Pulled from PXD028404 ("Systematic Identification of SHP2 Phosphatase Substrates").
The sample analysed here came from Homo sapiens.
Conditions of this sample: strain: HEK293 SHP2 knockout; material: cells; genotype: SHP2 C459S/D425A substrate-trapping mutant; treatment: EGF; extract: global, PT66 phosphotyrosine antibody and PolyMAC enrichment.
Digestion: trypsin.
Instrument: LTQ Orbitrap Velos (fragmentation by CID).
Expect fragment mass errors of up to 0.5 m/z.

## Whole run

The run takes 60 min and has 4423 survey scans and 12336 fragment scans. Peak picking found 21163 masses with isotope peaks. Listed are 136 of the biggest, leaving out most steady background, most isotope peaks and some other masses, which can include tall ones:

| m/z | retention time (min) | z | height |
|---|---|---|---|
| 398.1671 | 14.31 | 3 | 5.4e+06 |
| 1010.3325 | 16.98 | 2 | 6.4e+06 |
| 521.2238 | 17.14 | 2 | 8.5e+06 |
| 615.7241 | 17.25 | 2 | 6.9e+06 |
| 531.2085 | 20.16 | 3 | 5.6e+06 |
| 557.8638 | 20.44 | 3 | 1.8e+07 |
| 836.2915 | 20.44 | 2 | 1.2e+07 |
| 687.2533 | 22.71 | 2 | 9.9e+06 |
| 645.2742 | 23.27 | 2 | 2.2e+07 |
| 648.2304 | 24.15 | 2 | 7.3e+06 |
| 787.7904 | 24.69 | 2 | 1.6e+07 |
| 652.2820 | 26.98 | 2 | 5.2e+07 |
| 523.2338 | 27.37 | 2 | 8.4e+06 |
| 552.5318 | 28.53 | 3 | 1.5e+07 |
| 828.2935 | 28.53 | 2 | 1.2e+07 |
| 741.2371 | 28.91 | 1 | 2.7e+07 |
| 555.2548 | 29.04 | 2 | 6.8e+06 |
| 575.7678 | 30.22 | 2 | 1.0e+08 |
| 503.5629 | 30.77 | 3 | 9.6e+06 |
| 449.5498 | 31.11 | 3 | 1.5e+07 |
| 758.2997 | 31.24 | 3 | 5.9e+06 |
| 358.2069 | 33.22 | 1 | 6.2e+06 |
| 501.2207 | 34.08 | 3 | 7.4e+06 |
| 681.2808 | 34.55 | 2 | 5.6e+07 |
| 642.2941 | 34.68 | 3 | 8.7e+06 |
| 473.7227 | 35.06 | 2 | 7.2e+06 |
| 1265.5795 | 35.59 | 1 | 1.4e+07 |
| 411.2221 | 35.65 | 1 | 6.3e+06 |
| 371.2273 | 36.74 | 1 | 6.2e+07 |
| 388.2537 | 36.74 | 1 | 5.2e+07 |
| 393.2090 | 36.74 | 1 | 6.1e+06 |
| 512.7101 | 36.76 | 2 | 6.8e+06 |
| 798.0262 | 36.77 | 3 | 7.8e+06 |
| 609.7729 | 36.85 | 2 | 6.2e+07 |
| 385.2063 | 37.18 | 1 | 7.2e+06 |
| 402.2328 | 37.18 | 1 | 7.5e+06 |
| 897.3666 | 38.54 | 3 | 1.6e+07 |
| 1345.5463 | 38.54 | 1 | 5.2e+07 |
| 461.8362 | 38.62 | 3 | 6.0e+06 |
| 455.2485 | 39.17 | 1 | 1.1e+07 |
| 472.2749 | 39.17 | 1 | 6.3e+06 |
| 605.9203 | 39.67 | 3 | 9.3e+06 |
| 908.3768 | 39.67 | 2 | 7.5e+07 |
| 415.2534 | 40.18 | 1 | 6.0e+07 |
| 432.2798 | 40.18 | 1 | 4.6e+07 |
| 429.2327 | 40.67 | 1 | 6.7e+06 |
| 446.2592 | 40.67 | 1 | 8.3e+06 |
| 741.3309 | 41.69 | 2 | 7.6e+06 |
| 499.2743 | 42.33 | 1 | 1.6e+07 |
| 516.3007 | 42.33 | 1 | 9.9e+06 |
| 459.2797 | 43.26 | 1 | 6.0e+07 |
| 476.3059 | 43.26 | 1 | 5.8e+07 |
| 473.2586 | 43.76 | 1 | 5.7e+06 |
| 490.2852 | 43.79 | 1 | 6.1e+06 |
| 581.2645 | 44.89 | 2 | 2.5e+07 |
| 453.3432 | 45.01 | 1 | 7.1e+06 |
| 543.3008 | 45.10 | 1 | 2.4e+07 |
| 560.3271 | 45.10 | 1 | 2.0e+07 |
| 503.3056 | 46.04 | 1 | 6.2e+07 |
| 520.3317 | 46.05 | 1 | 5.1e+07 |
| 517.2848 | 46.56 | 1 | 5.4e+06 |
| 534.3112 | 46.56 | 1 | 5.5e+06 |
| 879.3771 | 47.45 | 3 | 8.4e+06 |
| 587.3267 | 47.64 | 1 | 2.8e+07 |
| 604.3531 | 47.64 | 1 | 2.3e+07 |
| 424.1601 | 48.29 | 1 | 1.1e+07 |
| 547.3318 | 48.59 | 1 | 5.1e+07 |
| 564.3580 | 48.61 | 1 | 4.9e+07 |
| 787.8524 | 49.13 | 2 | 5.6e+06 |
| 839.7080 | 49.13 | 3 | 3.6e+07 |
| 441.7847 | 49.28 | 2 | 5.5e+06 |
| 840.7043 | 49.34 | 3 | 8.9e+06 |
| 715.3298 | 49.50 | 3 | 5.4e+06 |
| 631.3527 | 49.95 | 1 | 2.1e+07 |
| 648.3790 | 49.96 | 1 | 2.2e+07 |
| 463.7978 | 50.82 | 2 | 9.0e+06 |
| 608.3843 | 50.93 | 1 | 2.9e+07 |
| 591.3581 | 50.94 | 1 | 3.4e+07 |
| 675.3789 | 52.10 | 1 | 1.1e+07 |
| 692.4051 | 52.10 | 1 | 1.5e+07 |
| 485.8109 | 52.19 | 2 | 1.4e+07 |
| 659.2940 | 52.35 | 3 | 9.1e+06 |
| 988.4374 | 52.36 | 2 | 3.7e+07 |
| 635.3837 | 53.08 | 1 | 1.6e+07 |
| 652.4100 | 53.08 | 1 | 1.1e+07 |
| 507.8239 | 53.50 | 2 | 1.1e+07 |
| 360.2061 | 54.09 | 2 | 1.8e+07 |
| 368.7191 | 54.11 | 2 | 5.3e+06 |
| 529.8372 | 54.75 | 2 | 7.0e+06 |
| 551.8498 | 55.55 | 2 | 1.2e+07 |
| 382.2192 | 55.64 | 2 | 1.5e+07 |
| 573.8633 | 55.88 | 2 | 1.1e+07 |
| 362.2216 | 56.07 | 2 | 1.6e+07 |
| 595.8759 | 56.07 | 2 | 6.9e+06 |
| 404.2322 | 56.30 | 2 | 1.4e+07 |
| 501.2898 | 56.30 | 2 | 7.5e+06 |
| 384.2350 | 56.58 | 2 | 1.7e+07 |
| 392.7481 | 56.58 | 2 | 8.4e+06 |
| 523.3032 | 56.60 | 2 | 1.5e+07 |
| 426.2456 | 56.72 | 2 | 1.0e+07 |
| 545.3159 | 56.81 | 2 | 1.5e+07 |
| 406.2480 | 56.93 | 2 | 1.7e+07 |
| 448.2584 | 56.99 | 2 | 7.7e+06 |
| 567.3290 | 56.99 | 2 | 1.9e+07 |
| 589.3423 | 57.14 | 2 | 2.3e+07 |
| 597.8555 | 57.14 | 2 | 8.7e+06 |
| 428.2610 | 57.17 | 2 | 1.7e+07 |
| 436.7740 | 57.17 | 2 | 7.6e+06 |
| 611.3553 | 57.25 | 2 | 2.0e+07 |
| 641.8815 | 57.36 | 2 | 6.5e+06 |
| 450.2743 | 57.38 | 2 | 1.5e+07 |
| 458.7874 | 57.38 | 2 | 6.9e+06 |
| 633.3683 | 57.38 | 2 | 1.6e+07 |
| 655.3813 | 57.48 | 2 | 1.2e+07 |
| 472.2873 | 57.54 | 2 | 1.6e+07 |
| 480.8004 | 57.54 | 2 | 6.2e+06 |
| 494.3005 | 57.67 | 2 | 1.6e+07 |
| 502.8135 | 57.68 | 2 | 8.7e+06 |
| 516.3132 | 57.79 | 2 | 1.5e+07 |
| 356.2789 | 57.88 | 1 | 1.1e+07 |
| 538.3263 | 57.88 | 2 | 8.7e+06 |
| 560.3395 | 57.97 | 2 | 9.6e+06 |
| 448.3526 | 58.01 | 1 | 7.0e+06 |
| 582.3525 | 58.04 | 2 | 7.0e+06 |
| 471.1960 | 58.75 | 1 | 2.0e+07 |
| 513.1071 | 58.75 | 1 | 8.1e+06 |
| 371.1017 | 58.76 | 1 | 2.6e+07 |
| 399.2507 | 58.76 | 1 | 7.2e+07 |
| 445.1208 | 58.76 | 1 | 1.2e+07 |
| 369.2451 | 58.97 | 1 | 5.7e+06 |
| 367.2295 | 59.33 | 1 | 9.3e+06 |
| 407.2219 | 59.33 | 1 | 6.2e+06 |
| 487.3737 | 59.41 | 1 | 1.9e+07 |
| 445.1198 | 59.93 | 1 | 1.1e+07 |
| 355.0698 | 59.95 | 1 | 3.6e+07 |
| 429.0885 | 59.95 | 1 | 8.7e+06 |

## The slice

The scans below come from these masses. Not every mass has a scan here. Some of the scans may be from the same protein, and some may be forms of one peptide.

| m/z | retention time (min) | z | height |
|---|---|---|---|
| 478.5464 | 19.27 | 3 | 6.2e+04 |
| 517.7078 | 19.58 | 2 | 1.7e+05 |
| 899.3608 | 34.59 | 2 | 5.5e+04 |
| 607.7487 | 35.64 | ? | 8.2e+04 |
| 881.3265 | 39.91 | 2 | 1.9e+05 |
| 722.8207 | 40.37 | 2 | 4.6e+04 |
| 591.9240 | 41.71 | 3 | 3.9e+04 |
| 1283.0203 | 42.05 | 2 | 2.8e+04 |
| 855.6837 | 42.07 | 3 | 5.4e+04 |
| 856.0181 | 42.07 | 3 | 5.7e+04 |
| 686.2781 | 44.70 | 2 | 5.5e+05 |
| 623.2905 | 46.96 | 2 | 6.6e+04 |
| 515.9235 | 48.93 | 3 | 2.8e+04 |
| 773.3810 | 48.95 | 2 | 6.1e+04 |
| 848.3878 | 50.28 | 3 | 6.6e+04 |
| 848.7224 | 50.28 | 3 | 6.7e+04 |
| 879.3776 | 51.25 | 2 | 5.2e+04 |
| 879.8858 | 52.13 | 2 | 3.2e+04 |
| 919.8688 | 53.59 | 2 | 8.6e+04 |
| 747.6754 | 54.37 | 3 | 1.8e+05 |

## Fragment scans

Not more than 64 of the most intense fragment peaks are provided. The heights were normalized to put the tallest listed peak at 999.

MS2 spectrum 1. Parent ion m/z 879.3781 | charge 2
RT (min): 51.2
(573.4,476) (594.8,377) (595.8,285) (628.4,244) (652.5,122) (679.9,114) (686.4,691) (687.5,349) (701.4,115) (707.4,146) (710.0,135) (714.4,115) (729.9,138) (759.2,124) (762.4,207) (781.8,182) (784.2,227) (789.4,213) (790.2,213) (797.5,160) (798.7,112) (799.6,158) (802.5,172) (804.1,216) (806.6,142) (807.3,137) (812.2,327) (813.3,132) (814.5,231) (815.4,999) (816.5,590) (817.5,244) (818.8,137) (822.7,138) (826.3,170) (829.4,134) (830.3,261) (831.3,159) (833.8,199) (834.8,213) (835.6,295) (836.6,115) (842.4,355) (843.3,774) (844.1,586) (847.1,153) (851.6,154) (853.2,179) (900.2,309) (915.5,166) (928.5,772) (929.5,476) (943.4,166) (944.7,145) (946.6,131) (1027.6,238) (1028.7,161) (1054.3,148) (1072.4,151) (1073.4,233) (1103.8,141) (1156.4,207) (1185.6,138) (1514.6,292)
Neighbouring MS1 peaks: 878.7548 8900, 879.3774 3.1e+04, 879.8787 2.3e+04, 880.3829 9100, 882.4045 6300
Possible sequences: {"AGDDY[+79.9663]EVLELDDVPK": 0.99}
Labelled peaks:
ion	m/z
y5	573.4
y6	686.4
y7	815.4
y8	928.5
y9	1027.6
b7	830.3
b8	943.4
b9	1072.4
b10	1185.6
b7-H2O	812.2
b13 or y12	1514.6
y6 isotope	687.5
b7-H2O isotope	813.3
y7 isotope	816.5
b7 isotope	831.3
y8 isotope	929.5
y9 isotope	1028.7

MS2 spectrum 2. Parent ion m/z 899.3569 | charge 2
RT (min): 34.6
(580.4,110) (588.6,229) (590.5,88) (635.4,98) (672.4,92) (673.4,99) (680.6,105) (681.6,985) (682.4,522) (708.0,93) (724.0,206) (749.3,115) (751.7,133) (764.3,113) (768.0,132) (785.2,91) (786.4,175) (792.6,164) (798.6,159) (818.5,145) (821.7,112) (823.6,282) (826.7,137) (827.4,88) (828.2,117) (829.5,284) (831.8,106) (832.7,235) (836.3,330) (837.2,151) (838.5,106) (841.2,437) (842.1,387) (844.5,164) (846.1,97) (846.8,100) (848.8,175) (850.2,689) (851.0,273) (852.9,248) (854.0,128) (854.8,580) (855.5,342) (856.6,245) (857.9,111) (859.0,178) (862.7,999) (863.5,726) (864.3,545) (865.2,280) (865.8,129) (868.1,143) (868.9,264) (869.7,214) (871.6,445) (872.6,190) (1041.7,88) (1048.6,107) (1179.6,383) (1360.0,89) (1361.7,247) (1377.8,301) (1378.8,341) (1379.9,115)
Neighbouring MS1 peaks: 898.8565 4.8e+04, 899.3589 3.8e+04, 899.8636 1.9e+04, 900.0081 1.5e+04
Possible sequences: {"DHS[+79.9663]PTPSVFNSDEER picked at isotope +1": 0.55, "DHSPT[+79.9663]PSVFNSDEER picked at isotope +1": 0.20}
Positional isomers that this scan does not fully resolve.
Labelled peaks (top candidate):
ion	m/z
y5	635.4
y6	749.3
y10	1179.6
y10++	590.5
y12	1377.8
y14++	841.2
parent-H3PO4++	850.2

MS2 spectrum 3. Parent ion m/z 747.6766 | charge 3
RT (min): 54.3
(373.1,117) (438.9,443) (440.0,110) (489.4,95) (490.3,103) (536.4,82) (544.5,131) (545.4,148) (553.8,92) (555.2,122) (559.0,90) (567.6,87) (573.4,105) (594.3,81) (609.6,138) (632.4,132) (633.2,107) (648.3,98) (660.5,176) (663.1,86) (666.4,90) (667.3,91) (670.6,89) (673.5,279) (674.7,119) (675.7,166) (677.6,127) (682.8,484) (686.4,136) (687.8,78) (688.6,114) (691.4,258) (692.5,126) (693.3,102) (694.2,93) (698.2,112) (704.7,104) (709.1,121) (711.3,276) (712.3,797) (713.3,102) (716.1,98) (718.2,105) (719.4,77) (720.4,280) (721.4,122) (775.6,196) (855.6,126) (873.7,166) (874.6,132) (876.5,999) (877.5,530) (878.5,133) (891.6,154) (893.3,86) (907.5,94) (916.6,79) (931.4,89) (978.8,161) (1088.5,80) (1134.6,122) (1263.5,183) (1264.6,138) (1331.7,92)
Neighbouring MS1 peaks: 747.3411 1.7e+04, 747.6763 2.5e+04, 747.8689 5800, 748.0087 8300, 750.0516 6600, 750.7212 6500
Possible sequences: unassigned

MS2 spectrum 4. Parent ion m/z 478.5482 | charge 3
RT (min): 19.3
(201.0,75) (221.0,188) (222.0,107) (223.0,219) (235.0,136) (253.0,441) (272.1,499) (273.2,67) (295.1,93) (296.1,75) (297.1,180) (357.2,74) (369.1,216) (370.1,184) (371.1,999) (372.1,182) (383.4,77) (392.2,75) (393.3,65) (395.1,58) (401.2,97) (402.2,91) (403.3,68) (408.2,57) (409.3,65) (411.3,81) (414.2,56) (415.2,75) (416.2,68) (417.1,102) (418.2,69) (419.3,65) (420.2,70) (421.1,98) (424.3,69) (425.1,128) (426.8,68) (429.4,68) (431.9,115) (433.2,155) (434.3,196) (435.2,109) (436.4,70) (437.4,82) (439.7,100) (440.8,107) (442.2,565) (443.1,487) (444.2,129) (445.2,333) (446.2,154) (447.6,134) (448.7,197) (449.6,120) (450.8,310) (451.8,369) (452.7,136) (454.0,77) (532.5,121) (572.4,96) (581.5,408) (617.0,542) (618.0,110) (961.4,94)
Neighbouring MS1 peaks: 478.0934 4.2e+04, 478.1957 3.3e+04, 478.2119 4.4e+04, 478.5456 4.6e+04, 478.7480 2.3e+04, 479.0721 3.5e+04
Possible sequences: {"AEAEAGS[+79.9663]PRPDPR picked at isotope +1": 0.99}
Labelled peaks:
ion	m/z
y8	961.4
y11++	617.0
b2	201.0
b4	401.2
y2 or b3	272.1
y6++ or y3-H2O	369.1
b11-H3PO4++ or y10-H3PO4++	532.5
b11-H2O++ or y10-H2O++	572.4
y10++ or b11++	581.5
parent-H3PO4+++	445.2

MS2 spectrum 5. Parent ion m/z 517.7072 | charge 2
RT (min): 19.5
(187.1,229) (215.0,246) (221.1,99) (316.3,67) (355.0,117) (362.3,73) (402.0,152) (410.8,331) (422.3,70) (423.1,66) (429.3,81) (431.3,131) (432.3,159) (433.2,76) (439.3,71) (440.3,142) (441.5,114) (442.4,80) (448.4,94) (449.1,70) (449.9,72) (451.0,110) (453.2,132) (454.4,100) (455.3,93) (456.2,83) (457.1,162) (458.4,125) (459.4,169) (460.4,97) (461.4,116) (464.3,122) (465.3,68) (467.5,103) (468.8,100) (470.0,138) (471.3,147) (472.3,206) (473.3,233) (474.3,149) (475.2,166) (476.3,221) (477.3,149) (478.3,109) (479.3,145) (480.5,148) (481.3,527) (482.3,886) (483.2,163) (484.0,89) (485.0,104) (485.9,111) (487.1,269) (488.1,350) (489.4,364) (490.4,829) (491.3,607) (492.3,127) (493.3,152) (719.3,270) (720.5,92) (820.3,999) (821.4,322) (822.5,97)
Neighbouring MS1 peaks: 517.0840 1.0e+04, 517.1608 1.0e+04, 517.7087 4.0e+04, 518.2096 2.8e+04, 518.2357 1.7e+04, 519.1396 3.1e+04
Possible sequences: {"DVTY[+79.9663]EEAK": 0.90}
Labelled peaks:
ion	m/z
y4	476.3
y5	719.3
y6	820.3
y6++	410.8
b2	215.0
b3	316.3
a2	187.1
y5 isotope	720.5
y6 isotope	821.4

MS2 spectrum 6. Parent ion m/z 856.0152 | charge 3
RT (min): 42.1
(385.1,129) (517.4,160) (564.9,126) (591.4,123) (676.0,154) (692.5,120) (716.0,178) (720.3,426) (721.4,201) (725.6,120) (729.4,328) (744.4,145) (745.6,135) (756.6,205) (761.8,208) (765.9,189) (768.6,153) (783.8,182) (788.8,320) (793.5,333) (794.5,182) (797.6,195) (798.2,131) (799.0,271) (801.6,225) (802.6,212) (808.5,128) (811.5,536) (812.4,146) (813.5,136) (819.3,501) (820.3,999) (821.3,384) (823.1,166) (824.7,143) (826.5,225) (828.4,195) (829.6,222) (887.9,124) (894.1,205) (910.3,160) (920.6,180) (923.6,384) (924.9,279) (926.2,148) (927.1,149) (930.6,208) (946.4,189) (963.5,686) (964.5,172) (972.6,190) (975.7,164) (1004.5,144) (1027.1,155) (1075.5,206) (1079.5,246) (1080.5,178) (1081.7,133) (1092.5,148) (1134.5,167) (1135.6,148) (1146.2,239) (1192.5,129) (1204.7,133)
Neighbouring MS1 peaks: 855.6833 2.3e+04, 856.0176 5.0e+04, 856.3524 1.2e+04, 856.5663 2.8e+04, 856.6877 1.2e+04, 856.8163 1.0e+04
Possible sequences: {"ALLSSSGLNEY[+79.9663]EEENEEEDAEK picked at isotope +1": 0.75, "ALLSSSGLN[+0.9840]EY[+79.9663]EEENEEEDAEK": 0.10}
Deamidation and a 13C precursor both add about 1 Da.
Labelled peaks (top candidate):
ion	m/z
y5	591.4
y6	720.3
y8	963.5
y9	1092.5
y11++	676.0
y12++	797.6
y15++	975.7
y19++	1134.5
b4	385.1
b8	729.4
b10	972.6
b16++	923.6
y8-NH3	946.4
b9-NH3	826.5
y6 isotope	721.4
y8 isotope	964.5

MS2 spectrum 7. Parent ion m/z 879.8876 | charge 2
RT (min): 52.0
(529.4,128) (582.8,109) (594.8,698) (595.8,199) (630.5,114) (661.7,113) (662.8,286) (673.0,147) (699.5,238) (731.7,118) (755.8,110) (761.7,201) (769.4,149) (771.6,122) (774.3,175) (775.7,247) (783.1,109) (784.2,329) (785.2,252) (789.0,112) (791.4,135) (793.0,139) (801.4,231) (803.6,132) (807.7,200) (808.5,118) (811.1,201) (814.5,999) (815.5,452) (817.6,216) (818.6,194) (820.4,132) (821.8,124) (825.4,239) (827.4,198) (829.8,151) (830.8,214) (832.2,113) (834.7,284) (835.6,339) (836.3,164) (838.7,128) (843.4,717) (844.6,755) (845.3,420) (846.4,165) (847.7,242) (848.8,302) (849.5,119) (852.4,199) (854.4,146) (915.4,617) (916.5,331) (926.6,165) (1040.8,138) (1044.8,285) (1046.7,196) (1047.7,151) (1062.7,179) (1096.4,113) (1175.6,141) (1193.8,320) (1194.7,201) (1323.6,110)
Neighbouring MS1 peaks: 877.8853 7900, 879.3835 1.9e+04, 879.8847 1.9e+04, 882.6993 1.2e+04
Possible sequences: {"TAGTSFM[+15.9949]MTPY[+79.9663]VVTR picked at isotope +1": 0.25, "TAGTSFMM[+15.9949]TPY[+79.9663]VVTR picked at isotope +1": 0.20}
Positional isomers that this scan does not fully resolve.
Labelled peaks (top candidate):
ion	m/z
y6	814.5
y7	915.4
y8	1046.7
y9	1193.8
b8	843.4
y9-H2O	1175.6
y10-NH3	1323.6
b8-H2O	825.4
y6 isotope	815.5
y7 isotope	916.5
y8 isotope	1047.7
y9 isotope	1194.7

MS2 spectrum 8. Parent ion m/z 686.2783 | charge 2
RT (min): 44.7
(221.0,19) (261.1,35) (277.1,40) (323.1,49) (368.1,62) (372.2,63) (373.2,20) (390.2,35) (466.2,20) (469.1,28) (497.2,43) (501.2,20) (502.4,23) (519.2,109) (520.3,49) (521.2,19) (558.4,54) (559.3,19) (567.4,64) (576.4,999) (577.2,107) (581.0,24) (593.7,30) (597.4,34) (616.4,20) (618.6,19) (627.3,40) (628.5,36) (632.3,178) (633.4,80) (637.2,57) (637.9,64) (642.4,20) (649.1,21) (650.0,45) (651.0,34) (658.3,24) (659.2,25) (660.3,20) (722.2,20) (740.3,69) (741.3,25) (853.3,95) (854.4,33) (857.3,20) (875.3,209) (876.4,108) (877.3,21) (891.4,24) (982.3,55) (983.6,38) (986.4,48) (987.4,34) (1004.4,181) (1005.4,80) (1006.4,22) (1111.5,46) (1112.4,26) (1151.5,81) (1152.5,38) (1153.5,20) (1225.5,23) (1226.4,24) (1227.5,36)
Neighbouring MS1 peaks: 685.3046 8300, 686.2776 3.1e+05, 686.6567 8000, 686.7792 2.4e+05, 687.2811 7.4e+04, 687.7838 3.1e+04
Possible sequences: {"GYFEY[+79.9663]IEENK": 0.99}
Labelled peaks:
ion	m/z
y2	261.1
y3	390.2
y4	519.2
y5	632.3
y6	875.3
y7	1004.4
y8	1151.5
y8++	576.4
b2	221.0
b3	368.1
b4	497.2
b5	740.3
b6	853.3
b7	982.3
b8	1111.5
b9	1225.5
y3-H2O	372.2
y4-H2O	501.2
y6-H2O	857.3
y7-H2O	986.4
b5-H2O	722.2
a4	469.1
y4 isotope	520.3
y5 isotope	633.4
b5 isotope	741.3
b6 isotope	854.4
y6 isotope	876.4
y7 isotope	1005.4
b8 isotope	1112.4
y8 isotope	1152.5

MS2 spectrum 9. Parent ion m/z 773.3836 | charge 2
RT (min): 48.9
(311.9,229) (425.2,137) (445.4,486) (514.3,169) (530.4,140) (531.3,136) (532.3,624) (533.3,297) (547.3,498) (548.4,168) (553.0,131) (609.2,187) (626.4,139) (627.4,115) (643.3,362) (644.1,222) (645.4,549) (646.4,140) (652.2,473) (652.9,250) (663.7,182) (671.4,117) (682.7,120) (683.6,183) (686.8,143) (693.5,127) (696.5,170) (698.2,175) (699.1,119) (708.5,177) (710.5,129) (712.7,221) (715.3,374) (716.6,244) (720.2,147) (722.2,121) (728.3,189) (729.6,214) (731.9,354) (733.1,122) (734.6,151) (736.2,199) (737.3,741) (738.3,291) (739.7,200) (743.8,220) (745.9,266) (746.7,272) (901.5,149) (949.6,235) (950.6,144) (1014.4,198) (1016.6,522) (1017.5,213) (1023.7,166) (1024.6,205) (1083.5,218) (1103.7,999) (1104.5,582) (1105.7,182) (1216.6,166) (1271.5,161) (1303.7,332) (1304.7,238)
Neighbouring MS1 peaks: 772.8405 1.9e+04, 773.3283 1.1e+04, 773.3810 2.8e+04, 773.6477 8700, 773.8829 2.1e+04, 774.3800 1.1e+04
Possible sequences: {"LESLSY[+79.9663]QLSGLQK": 0.98}
Labelled peaks:
ion	m/z
y4	445.4
y5	532.3
y6	645.4
y8	1016.6
y9	1103.7
y10	1216.6
y11	1303.7
y11++	652.2
b5	530.4
b7	901.5
b8	1014.4
b11	1271.5
y5-H2O	514.3
b4-H2O	425.2
b9-H2O	1083.5
y5 isotope	533.3
y6 isotope	646.4
y8 isotope	1017.5
y9 isotope	1104.5
y11 isotope	1304.7

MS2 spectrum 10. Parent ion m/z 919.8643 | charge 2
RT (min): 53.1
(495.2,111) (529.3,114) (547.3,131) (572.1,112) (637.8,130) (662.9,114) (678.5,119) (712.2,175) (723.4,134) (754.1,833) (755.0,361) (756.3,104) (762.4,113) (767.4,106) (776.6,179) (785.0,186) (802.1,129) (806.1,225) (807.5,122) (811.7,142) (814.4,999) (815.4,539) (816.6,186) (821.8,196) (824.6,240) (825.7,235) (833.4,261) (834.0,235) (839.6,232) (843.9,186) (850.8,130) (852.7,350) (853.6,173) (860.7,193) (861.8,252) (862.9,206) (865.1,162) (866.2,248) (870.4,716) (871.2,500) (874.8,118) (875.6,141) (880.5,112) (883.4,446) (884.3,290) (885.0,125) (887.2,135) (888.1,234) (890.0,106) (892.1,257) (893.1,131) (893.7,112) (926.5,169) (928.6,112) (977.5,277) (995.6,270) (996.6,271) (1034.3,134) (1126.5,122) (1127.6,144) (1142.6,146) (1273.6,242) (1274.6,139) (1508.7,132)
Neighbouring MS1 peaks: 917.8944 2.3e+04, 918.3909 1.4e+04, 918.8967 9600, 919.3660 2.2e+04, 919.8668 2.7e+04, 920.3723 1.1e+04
Possible sequences: {"TAGTSFMM[+15.9949]T[+79.9663]PY[+79.9663]VVTR picked at isotope +1": 0.45, "TAGTSFM[+15.9949]MT[+79.9663]PY[+79.9663]VVTR picked at isotope +1": 0.30}
Positional isomers that this scan does not fully resolve.
Labelled peaks (top candidate):
ion	m/z
y6	814.4
y7	995.6
y8	1142.6
y8++	572.1
y9	1273.6
y13++	833.4
y7-H2O	977.5
b6-H2O	547.3
b7-H2O	678.5
b9-H3PO4	926.5
parent-H3PO4++	870.4
y6 isotope	815.4
y9 isotope	1274.6

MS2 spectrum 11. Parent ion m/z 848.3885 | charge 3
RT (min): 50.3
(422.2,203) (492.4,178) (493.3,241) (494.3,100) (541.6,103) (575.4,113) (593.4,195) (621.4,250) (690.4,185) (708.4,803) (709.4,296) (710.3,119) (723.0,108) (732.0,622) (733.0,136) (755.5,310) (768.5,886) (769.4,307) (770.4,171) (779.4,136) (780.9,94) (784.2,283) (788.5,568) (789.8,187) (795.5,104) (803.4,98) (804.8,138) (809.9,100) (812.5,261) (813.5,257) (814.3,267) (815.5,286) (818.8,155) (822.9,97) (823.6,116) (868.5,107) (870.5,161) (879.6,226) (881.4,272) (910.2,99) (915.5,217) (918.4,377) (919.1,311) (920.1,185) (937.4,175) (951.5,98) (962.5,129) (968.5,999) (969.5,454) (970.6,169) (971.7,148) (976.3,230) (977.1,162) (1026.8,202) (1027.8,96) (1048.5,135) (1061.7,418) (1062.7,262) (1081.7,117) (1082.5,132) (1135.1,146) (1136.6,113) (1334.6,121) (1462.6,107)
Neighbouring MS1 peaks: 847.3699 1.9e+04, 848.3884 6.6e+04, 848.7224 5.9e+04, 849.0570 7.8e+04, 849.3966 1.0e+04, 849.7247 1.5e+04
Possible sequences: {"AVTGYTDPY[+79.9663]TGQQISLFQAM[+15.9949]QK": 0.99}
Labelled peaks:
ion	m/z
y3	422.2
y4	493.3
y5	621.4
y6	768.5
y7	881.4
y8	968.5
y9	1081.7
y15++	918.4
y16++	976.3
y17++	1026.8
y19++	1136.6
b5	492.4
b6	593.4
b7	708.4
b9	1048.5
b12	1334.6
b13	1462.6
b13++	732.0
b14++	788.5
b19++	1061.7
b20++	1135.1
y8-NH3	951.5
b7-H2O	690.4
b13-H2O++	723.0
b14-H2O++	779.4
b15-H2O++	822.9
b16-H2O++	879.6
y4 isotope	494.3
b7 isotope	709.4
y6 isotope	769.4
y8 isotope	969.5

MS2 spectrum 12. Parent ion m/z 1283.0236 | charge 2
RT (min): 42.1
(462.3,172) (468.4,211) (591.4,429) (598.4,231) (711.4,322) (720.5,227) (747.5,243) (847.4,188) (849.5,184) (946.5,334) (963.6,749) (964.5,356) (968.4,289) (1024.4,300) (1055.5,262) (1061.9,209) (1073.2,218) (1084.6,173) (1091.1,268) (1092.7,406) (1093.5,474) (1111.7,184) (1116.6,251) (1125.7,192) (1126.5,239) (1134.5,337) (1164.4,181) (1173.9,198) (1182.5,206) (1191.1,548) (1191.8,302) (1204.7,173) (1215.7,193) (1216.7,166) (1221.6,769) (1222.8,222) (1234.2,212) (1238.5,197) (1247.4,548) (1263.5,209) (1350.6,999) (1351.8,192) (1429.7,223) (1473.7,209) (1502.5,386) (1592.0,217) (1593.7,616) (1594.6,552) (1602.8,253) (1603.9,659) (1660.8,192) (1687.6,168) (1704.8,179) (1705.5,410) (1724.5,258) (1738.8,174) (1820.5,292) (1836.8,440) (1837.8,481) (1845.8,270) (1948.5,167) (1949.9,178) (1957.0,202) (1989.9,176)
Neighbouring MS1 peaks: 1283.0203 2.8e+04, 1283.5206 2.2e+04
Possible sequences: {"ALLSSSGLNEY[+79.9663]EEENEEEDAEK": 0.99}
Labelled peaks:
ion	m/z
y4	462.3
y5	591.4
y6	720.5
y7	849.5
y8	963.6
y9	1092.7
y10	1221.6
y11	1350.6
y12	1593.7
y14	1836.8
y15	1949.9
y18++	1091.1
y19++	1134.5
y20++	1191.1
b11	1215.7
b13	1473.7
b14	1602.8
b16	1845.8
y8-NH3	946.5
y13-H2O	1704.8
y16-NH3	1989.9
y19-H2O++	1125.7
b7-H2O	598.4
b17-H2O	1957.0
y8 isotope	964.5
b11 isotope	1216.7
y11 isotope	1351.8
y12 isotope	1594.6
y14 isotope	1837.8

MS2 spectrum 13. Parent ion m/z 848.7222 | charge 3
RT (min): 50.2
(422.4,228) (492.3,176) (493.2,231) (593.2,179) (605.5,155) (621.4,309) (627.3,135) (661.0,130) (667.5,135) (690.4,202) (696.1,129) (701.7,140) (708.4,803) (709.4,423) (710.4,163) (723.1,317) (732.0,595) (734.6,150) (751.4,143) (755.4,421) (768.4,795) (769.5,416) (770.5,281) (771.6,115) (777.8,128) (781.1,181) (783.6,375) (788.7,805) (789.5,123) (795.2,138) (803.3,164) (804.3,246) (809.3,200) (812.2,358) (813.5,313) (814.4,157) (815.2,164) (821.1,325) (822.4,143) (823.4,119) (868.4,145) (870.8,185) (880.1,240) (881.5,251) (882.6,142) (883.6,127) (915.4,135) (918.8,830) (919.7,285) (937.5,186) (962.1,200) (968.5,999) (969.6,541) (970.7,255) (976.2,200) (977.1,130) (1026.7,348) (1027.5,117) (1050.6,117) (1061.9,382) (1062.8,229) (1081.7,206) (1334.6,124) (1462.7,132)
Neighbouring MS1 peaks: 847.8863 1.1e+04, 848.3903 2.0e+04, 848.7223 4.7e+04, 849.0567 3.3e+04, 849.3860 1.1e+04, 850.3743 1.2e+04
Possible sequences: {"AVTGYTDPY[+79.9663]TGQQISLFQAM[+15.9949]QK picked at isotope +1": 0.98}
Labelled peaks:
ion	m/z
y3	422.4
y4	493.2
y5	621.4
y6	768.4
y7	881.5
y8	968.5
y9	1081.7
y10++	605.5
y15++	918.8
y16++	976.2
y17++	1026.7
b5	492.3
b7	708.4
b12	1334.6
b13	1462.7
b13++	732.0
b14++	788.7
b17++	962.1
b19++	1061.9
y6-NH3	751.4
b7-H2O	690.4
b13-H2O++	723.1
b7 isotope	709.4
y6 isotope	769.5
y7 isotope	882.6
y8 isotope	969.6

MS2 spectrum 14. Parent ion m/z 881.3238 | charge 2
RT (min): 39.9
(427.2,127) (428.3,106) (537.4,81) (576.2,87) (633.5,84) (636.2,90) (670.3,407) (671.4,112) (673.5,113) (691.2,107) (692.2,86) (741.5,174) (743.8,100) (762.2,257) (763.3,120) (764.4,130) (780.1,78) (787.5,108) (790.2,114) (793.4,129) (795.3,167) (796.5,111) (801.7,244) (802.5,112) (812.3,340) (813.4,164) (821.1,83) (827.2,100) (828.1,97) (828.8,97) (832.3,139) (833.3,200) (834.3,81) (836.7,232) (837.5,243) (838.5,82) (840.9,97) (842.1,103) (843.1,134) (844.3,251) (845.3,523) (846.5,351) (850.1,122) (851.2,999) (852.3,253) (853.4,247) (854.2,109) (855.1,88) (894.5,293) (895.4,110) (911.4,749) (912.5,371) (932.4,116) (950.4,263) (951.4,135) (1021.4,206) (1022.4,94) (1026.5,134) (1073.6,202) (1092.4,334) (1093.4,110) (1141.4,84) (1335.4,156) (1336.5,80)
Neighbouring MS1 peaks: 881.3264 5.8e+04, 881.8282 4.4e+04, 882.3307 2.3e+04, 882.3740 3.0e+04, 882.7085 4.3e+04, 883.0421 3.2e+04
Possible sequences: {"NQAIY[+79.9663]AAVDDDDDDAA": 0.90}
Labelled peaks:
ion	m/z
y8	851.2
y9	950.4
y10	1021.4
y11	1092.4
y12	1335.4
b4	427.2
b5	670.3
b6	741.5
b7	812.3
b8	911.4
b9	1026.5
b10	1141.4
y9-H2O	932.4
b7-NH3	795.3
b5 isotope	671.4
b7-NH3 isotope	796.5
b7 isotope	813.4
y8 isotope	852.3
b8 isotope	912.5
y9 isotope	951.4
y10 isotope	1022.4
y11 isotope	1093.4
y12 isotope	1336.5

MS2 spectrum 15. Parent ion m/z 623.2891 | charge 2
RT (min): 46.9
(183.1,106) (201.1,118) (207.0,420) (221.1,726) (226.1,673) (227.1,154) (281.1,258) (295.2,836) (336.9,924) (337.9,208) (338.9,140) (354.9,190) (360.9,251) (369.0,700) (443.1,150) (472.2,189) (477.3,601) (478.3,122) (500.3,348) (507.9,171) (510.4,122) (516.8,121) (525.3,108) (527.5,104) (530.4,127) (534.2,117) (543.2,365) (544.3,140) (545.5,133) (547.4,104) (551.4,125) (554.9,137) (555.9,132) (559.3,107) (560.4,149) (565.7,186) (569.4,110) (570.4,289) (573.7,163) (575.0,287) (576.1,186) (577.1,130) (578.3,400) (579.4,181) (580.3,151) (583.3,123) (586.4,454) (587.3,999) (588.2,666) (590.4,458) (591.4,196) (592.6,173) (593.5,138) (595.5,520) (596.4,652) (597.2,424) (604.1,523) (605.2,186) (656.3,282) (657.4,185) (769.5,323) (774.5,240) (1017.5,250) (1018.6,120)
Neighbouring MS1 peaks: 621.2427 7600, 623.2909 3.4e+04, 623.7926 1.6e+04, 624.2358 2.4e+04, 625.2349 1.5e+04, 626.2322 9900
Possible sequences: {"DIY[+79.9663]ALISDQK": 0.99}
Labelled peaks:
ion	m/z
y4	477.3
y5	590.4
y7	774.5
y8	1017.5
b3	472.2
b4	543.2
b5	656.3
b6	769.5
b4-H2O	525.3
y4 isotope	478.3
b4 isotope	544.3
y5 isotope	591.4
y8 isotope	1018.6

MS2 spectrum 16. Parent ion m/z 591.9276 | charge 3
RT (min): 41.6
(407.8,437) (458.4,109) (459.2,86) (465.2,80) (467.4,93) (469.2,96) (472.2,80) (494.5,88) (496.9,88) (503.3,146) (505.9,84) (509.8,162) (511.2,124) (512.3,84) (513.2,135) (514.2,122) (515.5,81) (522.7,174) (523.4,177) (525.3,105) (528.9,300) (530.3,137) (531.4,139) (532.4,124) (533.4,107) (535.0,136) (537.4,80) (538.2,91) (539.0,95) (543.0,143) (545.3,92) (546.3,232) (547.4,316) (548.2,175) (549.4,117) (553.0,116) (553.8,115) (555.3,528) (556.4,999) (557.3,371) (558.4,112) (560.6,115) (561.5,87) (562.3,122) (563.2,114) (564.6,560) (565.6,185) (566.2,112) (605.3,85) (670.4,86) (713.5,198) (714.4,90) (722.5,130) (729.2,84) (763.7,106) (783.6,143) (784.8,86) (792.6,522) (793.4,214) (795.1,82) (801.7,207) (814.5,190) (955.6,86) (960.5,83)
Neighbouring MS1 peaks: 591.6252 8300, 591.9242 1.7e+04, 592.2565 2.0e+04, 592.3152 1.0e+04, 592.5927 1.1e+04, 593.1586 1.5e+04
Possible sequences: {"TAGTSFM[+15.9949]M[+15.9949]TPY[+79.9663]VVTR": 0.75, "TAGTSFM[+15.9949]M[+15.9949]TPYVVT[+79.9663]R": 0.05}
Positional isomers that this scan does not fully resolve.
Labelled peaks (top candidate):
ion	m/z
y6	814.5
y6++	407.8
y7++	458.4
y9++	605.3
y11++	722.5
y13++	801.7
b9	960.5

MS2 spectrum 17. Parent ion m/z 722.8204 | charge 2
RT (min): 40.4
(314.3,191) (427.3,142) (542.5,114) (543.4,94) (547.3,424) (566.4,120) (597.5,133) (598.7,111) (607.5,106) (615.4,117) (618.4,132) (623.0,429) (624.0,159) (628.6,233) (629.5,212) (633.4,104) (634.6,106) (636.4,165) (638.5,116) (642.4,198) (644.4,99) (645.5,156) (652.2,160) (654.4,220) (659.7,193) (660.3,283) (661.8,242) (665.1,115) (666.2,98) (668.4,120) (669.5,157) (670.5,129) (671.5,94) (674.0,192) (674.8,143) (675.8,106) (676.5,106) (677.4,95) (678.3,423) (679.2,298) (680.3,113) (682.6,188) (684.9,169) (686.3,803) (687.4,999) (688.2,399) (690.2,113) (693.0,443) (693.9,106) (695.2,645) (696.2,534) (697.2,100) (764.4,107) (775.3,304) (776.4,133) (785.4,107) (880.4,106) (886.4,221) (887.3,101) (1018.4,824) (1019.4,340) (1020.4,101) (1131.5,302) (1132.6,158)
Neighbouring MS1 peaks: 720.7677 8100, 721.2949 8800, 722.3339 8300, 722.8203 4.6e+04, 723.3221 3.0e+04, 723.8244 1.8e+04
Possible sequences: {"AEIIDQDLY[+79.9663]ER": 0.99}
Labelled peaks:
ion	m/z
y3	547.3
y4	660.3
y5	775.3
y7	1018.4
y8	1131.5
y8++	566.4
y9++	623.0
y10++	687.4
b3	314.3
b4	427.3
b5	542.5
b7	785.4
y6-NH3	886.4
a6 or y4-H2O	642.4
y5 isotope	776.4
y6-NH3 isotope	887.3
y7 isotope	1019.4
y8 isotope	1132.6

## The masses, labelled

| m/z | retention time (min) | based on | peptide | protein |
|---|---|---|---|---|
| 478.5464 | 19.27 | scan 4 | AEAEAGS[+79.9663]PRPDPR picked at isotope +1 | EPPK1 |
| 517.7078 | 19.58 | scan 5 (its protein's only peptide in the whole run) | DVTY[+79.9663]EEAK | RAB14 (rests on one peptide) |
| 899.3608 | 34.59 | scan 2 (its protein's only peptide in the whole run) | DHS[+79.9663]PTPSVFNSDEER picked at isotope +1 (uncertain) | FIP1L1, if the peptide is right (rests on one peptide) |
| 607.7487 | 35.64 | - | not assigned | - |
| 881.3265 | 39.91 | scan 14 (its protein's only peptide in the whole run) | NQAIY[+79.9663]AAVDDDDDDAA | DBR1 (rests on one peptide) |
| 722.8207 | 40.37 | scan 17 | AEIIDQDLY[+79.9663]ER | EPPK1 |
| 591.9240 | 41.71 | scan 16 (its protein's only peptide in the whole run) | TAGTSFM[+15.9949]M[+15.9949]TPY[+79.9663]VVTR (site uncertain) | MAPK8 (or a close relative) (rests on one peptide) |
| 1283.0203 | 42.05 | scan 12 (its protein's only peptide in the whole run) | ALLSSSGLNEY[+79.9663]EEENEEEDAEK | MFSD4B (rests on one peptide) |
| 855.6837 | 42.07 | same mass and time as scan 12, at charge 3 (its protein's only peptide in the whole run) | ALLSSSGLNEY[+79.9663]EEENEEEDAEK | MFSD4B (rests on one peptide) |
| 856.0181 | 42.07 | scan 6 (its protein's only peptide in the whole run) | ALLSSSGLNEY[+79.9663]EEENEEEDAEK picked at isotope +1 (uncertain) | MFSD4B (rests on one peptide) |
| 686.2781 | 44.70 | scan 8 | GYFEY[+79.9663]IEENK | HNRNPU |
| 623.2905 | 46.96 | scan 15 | DIY[+79.9663]ALISDQK | EPPK1 |
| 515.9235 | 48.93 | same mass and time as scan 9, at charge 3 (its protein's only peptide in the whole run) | LESLSY[+79.9663]QLSGLQK | LMNB2 (rests on one peptide) |
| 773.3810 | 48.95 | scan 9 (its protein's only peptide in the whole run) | LESLSY[+79.9663]QLSGLQK | LMNB2 (rests on one peptide) |
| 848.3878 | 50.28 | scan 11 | AVTGYTDPY[+79.9663]TGQQISLFQAM[+15.9949]QK | EPPK1 |
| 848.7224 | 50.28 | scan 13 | AVTGYTDPY[+79.9663]TGQQISLFQAM[+15.9949]QK picked at isotope +1 | EPPK1 |
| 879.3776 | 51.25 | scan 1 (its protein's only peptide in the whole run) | AGDDY[+79.9663]EVLELDDVPK | PJA2 (rests on one peptide) |
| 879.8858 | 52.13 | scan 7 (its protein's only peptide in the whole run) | TAGTSFM[+15.9949]MTPY[+79.9663]VVTR picked at isotope +1 (only a guess) | MAPK8 (or a close relative), if the peptide is right (rests on one peptide) |
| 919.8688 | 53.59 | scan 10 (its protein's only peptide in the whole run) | TAGTSFMM[+15.9949]T[+79.9663]PY[+79.9663]VVTR picked at isotope +1 (only a guess) | MAPK8 (or a close relative), if the peptide is right (rests on one peptide) |
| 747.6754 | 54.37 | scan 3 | not assigned | - |

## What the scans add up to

- Scans 4, 11, 13, 15 and 17: 4 peptides of Epiplakin (EPPK1, P58107). These scans cover residues 575-585, 687-708, 2039-2048 and 2502-2514 of its 5088 residues.